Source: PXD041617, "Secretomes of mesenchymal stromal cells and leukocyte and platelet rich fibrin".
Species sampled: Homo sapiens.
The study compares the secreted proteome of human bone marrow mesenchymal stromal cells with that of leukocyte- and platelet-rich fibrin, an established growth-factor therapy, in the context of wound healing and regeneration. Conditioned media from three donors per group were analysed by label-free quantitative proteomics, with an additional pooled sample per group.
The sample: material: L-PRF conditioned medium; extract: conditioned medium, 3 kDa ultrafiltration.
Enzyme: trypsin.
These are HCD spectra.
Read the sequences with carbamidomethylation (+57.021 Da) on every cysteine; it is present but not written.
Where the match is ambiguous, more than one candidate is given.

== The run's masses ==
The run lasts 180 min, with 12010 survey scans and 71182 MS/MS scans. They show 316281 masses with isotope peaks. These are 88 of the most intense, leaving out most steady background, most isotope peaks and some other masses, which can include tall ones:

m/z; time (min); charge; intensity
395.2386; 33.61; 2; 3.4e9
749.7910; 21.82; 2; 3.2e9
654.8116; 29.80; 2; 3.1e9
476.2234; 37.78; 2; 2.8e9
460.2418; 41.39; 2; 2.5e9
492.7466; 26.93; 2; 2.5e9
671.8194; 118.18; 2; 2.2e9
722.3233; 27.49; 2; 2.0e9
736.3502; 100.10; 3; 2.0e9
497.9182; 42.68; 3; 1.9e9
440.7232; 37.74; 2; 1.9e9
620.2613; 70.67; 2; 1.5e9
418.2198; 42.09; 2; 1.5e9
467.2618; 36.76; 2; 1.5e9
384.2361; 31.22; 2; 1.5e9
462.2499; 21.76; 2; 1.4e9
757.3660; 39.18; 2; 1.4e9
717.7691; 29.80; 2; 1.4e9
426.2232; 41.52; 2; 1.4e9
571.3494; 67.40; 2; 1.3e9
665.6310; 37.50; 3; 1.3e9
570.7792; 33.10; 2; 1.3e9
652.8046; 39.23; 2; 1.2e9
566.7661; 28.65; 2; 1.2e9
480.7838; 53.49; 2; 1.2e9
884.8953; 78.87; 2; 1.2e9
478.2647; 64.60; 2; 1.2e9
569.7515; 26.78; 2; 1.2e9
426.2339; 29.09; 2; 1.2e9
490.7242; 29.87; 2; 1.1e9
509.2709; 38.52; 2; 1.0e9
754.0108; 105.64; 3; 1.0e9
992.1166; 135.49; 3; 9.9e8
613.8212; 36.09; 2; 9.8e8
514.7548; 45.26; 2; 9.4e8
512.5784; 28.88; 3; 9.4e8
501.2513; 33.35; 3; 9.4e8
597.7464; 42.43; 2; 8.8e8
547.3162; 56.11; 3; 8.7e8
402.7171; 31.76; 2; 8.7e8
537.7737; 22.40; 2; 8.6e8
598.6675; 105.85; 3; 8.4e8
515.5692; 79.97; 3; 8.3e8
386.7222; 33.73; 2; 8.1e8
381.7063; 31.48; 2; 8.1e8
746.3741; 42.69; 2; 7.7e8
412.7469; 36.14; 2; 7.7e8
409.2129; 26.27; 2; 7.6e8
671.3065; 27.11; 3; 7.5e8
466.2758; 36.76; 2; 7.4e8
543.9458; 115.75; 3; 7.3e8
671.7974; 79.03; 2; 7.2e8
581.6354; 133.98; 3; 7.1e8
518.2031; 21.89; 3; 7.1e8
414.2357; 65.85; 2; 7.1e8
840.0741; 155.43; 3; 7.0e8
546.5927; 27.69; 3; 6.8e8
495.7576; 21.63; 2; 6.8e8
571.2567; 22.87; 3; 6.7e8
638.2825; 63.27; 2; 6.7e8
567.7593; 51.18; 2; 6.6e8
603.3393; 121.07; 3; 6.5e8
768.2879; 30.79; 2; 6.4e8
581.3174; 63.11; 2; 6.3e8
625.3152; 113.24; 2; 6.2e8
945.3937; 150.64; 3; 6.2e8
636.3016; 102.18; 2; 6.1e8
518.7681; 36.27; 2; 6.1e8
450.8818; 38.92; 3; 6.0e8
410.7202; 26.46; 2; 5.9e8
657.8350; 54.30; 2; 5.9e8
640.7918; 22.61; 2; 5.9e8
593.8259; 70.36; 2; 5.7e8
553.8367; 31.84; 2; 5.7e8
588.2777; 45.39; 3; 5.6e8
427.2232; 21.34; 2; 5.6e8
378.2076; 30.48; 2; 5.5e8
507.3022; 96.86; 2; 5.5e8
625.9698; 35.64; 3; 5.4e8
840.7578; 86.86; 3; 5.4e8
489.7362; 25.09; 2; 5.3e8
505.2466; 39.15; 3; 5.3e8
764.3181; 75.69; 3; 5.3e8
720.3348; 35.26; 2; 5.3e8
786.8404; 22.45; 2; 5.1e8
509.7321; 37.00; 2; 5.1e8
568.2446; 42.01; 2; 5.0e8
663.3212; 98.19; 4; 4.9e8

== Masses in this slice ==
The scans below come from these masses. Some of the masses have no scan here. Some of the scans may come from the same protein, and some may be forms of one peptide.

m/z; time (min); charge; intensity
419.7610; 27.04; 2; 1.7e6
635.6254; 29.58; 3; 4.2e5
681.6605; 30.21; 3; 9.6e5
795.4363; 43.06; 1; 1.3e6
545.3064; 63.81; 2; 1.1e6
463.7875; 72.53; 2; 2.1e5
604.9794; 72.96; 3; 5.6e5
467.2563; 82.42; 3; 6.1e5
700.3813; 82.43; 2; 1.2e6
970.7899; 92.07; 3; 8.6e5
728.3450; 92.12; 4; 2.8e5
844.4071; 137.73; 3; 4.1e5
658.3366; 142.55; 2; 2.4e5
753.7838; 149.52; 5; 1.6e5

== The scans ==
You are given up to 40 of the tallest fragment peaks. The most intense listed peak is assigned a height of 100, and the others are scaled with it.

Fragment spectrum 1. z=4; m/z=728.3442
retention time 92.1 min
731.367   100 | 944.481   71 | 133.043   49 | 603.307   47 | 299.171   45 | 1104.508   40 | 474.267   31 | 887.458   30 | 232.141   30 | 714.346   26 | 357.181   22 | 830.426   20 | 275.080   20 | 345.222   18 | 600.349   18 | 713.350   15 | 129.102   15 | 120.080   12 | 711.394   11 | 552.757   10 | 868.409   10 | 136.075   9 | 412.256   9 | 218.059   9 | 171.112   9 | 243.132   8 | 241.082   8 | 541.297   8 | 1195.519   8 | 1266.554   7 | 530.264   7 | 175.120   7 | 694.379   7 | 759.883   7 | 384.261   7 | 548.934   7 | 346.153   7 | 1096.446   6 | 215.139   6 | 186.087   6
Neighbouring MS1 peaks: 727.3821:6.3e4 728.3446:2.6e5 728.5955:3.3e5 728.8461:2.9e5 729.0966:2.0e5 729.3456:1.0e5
Peak assignments:
175.120: y(1)
232.141: y(2)
345.222: y(3)
474.267: y(4)
603.307: y(5)
731.367: y(6)
830.426: y(7)
887.458: y(8)
944.481: y(9)
1104.508: y(10)
552.757: y(10)++
171.112: b(2)
299.171: b(3)
412.256: b(4)
541.297: b(5)
711.394: b(7)
759.883: b(15)++
868.409: b(17)++
713.350: y(6)-H2O
714.346: y(6)-NH3
357.181: y(6)-H2O++
694.379: b(7)-NH3
384.261: a(4)
186.087: internal GQ
215.139: internal LE-CO
218.059: internal GC
243.132: internal LE
275.080: internal GCG
133.043: imm(C(cam))
Sequence: LGQLEGLLQAHGDEGCGACGGVQEELGR
P(correct): 99%
Protein: EMILIN-1 (EMILIN1, Q9Y6C2)

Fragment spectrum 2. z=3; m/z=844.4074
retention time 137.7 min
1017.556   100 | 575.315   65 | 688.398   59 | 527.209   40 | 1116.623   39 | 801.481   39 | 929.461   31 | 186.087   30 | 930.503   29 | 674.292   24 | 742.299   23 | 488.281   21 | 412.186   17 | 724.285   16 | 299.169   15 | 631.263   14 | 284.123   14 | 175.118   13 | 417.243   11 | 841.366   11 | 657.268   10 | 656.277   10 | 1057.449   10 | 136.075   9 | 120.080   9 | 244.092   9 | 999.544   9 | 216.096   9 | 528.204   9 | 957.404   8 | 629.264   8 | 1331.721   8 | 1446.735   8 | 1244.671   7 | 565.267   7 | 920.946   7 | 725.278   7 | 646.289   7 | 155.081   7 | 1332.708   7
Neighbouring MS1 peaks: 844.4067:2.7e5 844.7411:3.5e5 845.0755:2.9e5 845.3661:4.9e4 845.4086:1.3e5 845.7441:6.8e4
Peak assignments:
175.118: y(1)
417.243: y(3)
488.281: y(4)
575.315: y(5)
688.398: y(6)
801.481: y(7)
1017.556: y(9)
1116.623: y(10)
1244.671: y(11)
1331.721: y(12)
1446.735: y(13)
929.461: y(17)++
186.087: b(2)
299.169: b(3)
674.292: b(7)
957.404: b(10)
999.544: y(9)-H2O
920.946: y(17)-NH3++
656.277: b(7)-H2O
657.268: b(7)-NH3
155.081: internal PG
216.096: internal SQ
244.092: internal QD
284.123: internal PGE
527.209: internal PGEQD
Sequence: GQLCSGAPGEQDSQVSEILSALER
P(correct): 99%
Protein: EMILIN-1 (EMILIN1, Q9Y6C2)

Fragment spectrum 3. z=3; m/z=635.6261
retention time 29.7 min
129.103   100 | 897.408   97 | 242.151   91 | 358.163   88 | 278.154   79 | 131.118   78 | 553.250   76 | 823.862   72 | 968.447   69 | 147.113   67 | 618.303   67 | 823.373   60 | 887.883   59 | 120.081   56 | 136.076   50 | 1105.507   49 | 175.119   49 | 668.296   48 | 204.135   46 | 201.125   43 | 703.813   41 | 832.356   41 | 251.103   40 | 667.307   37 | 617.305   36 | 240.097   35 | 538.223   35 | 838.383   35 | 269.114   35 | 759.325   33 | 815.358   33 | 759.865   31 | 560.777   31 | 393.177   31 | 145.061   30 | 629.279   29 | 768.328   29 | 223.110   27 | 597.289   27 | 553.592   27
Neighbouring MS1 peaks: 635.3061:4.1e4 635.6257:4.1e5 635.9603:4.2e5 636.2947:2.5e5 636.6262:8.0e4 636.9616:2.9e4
Peak assignments:
667.307: y(5)
897.408: y(7)
968.447: y(8)
1105.507: y(9)
553.250: y(9)++
668.296: y(11)++
703.813: y(12)++
768.328: y(13)++
832.356: y(14)++
242.151: b(2)
759.325: y(13)-H2O++
823.373: y(14)-H2O++
823.862: y(14)-NH3++
887.883: y(15)-NH3++
120.081: imm(F)
Sequence: LQQEATEHATESEERF
P(correct): 99%
Protein: EMILIN-1 (EMILIN1, Q9Y6C2)

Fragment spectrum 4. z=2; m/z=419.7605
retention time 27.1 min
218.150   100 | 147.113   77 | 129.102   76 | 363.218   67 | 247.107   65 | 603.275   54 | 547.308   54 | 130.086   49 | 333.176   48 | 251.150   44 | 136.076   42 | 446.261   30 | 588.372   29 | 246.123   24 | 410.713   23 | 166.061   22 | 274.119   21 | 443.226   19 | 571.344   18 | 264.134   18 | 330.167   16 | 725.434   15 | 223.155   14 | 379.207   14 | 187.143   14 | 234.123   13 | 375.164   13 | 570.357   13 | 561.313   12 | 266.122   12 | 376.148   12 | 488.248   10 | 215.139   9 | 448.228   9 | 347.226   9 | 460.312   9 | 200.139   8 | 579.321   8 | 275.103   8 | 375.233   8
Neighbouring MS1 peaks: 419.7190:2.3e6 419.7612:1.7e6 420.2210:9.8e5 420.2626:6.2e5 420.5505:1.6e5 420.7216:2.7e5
Peak assignments:
147.113: y(1)
347.226: y(3)
460.312: y(4)
588.372: y(5)
725.434: y(6)
363.218: y(6)++
251.150: b(2)
379.207: b(3)
579.321: b(5)
129.102: y(1)-H2O
130.086: y(1)-NH3
570.357: y(5)-H2O
571.344: y(5)-NH3
561.313: b(5)-H2O
223.155: a(2)
Sequence: LHQLSLK
P(correct): 99%
Protein: EMILIN-1 (EMILIN1, Q9Y6C2) (or a close relative)

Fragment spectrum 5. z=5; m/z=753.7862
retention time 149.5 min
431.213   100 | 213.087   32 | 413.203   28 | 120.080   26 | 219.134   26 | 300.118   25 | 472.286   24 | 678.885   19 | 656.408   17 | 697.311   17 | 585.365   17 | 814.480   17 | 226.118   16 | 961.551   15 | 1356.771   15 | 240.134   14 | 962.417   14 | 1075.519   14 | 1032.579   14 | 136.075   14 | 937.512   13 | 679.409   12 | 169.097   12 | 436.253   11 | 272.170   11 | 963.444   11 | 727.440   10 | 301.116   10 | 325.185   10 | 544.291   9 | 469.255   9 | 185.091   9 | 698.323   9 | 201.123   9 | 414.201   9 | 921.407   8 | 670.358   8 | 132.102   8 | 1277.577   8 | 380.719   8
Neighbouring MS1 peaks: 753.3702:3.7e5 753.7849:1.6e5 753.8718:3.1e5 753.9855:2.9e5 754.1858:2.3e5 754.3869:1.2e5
Peak assignments:
272.170: y(2)
472.286: y(4)
585.365: y(5)
656.408: y(6)
727.440: y(7)
814.480: y(8)
961.551: y(9)
1032.579: y(10)
1356.771: y(13)
678.885: y(13)++
301.116: b(3)
697.311: b(7)
226.118: internal GAP
240.134: internal APA
325.185: internal VPQ
414.201: internal EQGV
436.253: internal PAAPV
120.080: imm(F)
Sequence: DGQEGPIGPP(ox)GPQGEQGVEGAPAAPVPQVAFSAALSLPR
P(correct): 30%
Protein: EMILIN-1 (EMILIN1, Q9Y6C2), if the peptide is right

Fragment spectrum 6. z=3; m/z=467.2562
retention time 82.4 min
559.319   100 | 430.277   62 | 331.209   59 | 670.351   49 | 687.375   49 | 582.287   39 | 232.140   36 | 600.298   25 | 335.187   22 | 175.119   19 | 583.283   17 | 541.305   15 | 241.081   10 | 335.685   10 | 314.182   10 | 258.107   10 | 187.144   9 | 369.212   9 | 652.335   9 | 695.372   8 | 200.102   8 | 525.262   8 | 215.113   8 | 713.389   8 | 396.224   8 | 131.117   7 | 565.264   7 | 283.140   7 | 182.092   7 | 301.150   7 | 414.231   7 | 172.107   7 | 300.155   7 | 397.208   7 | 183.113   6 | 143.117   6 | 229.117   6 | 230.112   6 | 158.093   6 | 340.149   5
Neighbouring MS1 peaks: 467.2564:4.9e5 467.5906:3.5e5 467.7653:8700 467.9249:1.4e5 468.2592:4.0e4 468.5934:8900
Peak assignments:
175.119: y(1)
232.140: y(2)
331.209: y(3)
430.277: y(4)
559.319: y(5)
687.375: y(6)
200.102: b(2)
301.150: b(3)
414.231: b(4)
600.298: b(6)
713.389: b(7)
158.093: y(1)-NH3
215.113: y(2)-NH3
314.182: y(3)-NH3
541.305: y(5)-H2O
670.351: y(6)-NH3
335.187: y(6)-H2O++
182.092: b(2)-H2O
283.140: b(3)-H2O
396.224: b(4)-H2O
397.208: b(4)-NH3
525.262: b(5)-H2O
582.287: b(6)-H2O
695.372: b(7)-H2O
172.107: a(2)
229.117: internal EV
230.112: internal QE-CO
258.107: internal QE
300.155: internal LEG
Sequence: QATLEGLQEVVGR
P(correct): 99%
Protein: EMILIN-1 (EMILIN1, Q9Y6C2)

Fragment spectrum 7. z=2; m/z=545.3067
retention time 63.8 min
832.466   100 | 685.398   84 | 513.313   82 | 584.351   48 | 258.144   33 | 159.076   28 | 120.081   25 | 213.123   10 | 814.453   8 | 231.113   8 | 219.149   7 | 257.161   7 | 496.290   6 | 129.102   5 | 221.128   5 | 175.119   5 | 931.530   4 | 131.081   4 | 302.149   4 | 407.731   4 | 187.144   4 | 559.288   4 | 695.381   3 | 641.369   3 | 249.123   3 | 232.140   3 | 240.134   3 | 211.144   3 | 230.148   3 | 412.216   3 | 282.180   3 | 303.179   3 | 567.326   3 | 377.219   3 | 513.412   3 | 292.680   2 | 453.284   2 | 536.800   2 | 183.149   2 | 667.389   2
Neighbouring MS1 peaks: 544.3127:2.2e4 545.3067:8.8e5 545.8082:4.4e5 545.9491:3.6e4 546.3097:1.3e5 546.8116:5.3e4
Peak assignments:
175.119: y(1)
232.140: y(2)
303.179: y(3)
513.313: y(5)
257.161: y(5)++
584.351: y(6)
292.680: y(6)++
685.398: y(7)
832.466: y(8)
931.530: y(9)
159.076: b(2)
258.144: b(3)
496.290: y(5)-NH3
567.326: y(6)-NH3
667.389: y(7)-H2O
814.453: y(8)-H2O
407.731: y(8)-H2O++
240.134: b(3)-H2O
559.288: b(6)-H2O
131.081: a(2)
230.148: a(3)
183.149: internal PL-CO
211.144: internal PL
221.128: internal FT-CO
231.113: internal FT-H2O
249.123: internal FT
282.180: internal APL
120.081: imm(F)
Sequence: TGVFTAPLAGR
P(correct): 99%
Protein: EMILIN-1 (EMILIN1, Q9Y6C2)

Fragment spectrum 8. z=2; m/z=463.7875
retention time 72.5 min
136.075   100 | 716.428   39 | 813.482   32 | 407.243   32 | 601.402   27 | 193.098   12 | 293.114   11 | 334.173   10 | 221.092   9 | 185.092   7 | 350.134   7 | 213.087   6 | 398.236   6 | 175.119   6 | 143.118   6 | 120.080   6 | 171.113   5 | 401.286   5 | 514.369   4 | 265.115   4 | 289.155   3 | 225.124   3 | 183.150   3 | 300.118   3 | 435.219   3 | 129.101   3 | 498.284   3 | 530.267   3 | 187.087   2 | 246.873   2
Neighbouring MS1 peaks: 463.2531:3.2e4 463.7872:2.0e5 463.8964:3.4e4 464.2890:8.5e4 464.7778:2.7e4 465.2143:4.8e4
Peak assignments:
175.119: y(1)
401.286: y(3)
514.369: y(4)
601.402: y(5)
716.428: y(6)
813.482: y(7)
407.243: y(7)++
398.236: y(7)-H2O++
183.150: a(2)
185.092: internal PD-CO
213.087: internal PD
300.118: internal PDS
Sequence: IPDSLLIR
P(correct): 99%
Protein: Adenylate kinase 2, mitochondrial (AK2, P54819)

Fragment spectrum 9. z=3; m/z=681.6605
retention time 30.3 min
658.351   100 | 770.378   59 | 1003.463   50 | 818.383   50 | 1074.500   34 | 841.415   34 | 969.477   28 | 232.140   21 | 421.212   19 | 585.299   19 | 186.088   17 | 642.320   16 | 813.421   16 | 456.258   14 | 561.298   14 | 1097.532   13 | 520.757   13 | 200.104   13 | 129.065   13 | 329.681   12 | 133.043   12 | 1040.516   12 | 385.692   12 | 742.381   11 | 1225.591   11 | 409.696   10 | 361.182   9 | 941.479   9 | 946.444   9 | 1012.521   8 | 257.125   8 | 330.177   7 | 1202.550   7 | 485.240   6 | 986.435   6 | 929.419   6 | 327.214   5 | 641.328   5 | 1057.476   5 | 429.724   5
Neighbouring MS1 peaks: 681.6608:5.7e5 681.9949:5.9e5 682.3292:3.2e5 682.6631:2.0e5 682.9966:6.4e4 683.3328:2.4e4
Peak assignments:
232.140: y(2)
361.182: y(3)
561.298: y(5)
658.351: y(6)
329.681: y(6)++
818.383: y(7)
409.696: y(7)++
946.444: y(8)
1003.463: y(9)
1074.500: y(10)
1202.550: y(11)
327.214: b(3)
456.258: b(4)
585.299: b(5)
642.320: b(6)
770.378: b(7)
385.692: b(7)++
841.415: b(8)
421.212: b(8)++
969.477: b(9)
485.240: b(9)++
1040.516: b(10)
520.757: b(10)++
1097.532: b(11)
1225.591: b(12)
641.328: y(6)-NH3
929.419: y(8)-NH3
986.435: y(9)-NH3
1057.476: y(10)-NH3
742.381: a(7)
813.421: a(8)
941.479: a(9)
1012.521: a(10)
129.065: internal AG
186.088: internal GQ
200.104: internal QA
257.125: internal GQA
133.043: imm(C(cam))
Sequence: RGLEEGQAQAGQCPSLEGR
P(correct): 99%
Protein: EMILIN-1 (EMILIN1, Q9Y6C2)

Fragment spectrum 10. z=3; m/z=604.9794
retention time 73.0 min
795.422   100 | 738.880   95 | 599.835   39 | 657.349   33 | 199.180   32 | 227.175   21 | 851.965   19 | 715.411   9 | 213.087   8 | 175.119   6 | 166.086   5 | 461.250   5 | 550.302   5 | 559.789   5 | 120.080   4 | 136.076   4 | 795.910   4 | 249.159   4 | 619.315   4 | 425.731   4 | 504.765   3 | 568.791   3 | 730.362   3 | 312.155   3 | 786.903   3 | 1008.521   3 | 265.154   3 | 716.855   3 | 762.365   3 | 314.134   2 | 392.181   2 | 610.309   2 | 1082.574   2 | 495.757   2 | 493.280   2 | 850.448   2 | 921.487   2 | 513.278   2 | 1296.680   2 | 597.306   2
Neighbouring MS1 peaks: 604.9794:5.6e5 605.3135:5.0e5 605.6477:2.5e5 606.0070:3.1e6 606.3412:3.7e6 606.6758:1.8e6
Peak assignments:
166.086: y(1)
265.154: y(2)
850.448: b(8)
425.731: b(8)++
921.487: b(9)
461.250: b(9)++
1008.521: b(10)
504.765: b(10)++
568.791: b(11)++
619.315: b(12)++
495.757: b(10)-H2O++
559.789: b(11)-H2O++
610.309: b(12)-H2O++
120.080: imm(F)
Sequence: RGIHSAIDASQTPDVVF
P(correct): 90%
Protein: Adenylate kinase 2, mitochondrial (AK2, P54819)

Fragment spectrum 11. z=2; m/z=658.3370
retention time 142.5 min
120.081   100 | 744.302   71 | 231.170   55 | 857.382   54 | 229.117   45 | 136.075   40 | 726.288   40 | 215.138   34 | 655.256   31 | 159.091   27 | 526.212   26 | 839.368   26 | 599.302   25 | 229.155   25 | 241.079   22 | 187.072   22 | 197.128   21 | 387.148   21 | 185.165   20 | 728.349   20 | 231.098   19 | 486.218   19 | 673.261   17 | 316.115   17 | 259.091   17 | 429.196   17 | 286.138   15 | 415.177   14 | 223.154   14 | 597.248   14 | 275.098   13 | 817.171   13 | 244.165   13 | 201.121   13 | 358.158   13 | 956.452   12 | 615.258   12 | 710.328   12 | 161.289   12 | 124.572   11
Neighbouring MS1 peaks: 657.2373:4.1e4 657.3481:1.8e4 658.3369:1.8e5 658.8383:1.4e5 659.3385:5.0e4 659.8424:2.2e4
Peak assignments:
231.170: y(2)
259.091: b(2)
358.158: b(3)
415.177: b(4)
673.261: b(6)
744.302: b(7)
857.382: b(8)
956.452: b(9)
241.079: b(2)-H2O
526.212: b(5)-H2O
655.256: b(6)-H2O
726.288: b(7)-H2O
839.368: b(8)-H2O
231.098: a(2)
187.072: internal GE
201.121: internal EV-CO
229.117: internal EV
286.138: internal EVG
387.148: internal GEEA
Sequence: EEVGEEAIVELV
P(correct): 99%
Protein: Myosin-9 (MYH9, P35579)

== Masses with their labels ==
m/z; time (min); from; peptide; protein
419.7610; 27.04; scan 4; LHQLSLK; EMILIN1 (or a close relative)
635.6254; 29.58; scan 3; LQQEATEHATESEERF; EMILIN1
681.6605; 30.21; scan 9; RGLEEGQAQAGQCPSLEGR; EMILIN1
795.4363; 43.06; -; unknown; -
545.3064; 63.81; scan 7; TGVFTAPLAGR; EMILIN1
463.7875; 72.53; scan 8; IPDSLLIR; AK2
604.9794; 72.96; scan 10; RGIHSAIDASQTPDVVF; AK2
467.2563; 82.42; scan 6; QATLEGLQEVVGR; EMILIN1
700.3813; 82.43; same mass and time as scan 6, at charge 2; QATLEGLQEVVGR; EMILIN1
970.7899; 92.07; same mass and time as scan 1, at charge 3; LGQLEGLLQAHGDEGCGACGGVQEELGR; EMILIN1
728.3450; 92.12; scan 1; LGQLEGLLQAHGDEGCGACGGVQEELGR; EMILIN1
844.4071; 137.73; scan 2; GQLCSGAPGEQDSQVSEILSALER; EMILIN1
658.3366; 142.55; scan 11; EEVGEEAIVELV; MYH9
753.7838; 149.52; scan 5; DGQEGPIGPP(ox)GPQGEQGVEGAPAAPVPQVAFSAALSLPR (only a guess); EMILIN1, if the peptide is right

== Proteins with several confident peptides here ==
- Scans 1, 2, 3, 4, 6, 7 and 9: 7 peptides of EMILIN-1 (EMILIN1, Q9Y6C2). These scans cover residues 479-502, 529-541, 567-594, 692-726, 804-810 and 904-914 of its 1016 residues. 1 of the peptides could also come from a close relative. Scan 5 may belong here too.
- Scans 8 and 10: 2 peptides of Adenylate kinase 2, mitochondrial (AK2, P54819). These scans cover residues 130-137 and 204-220 of its 239 residues.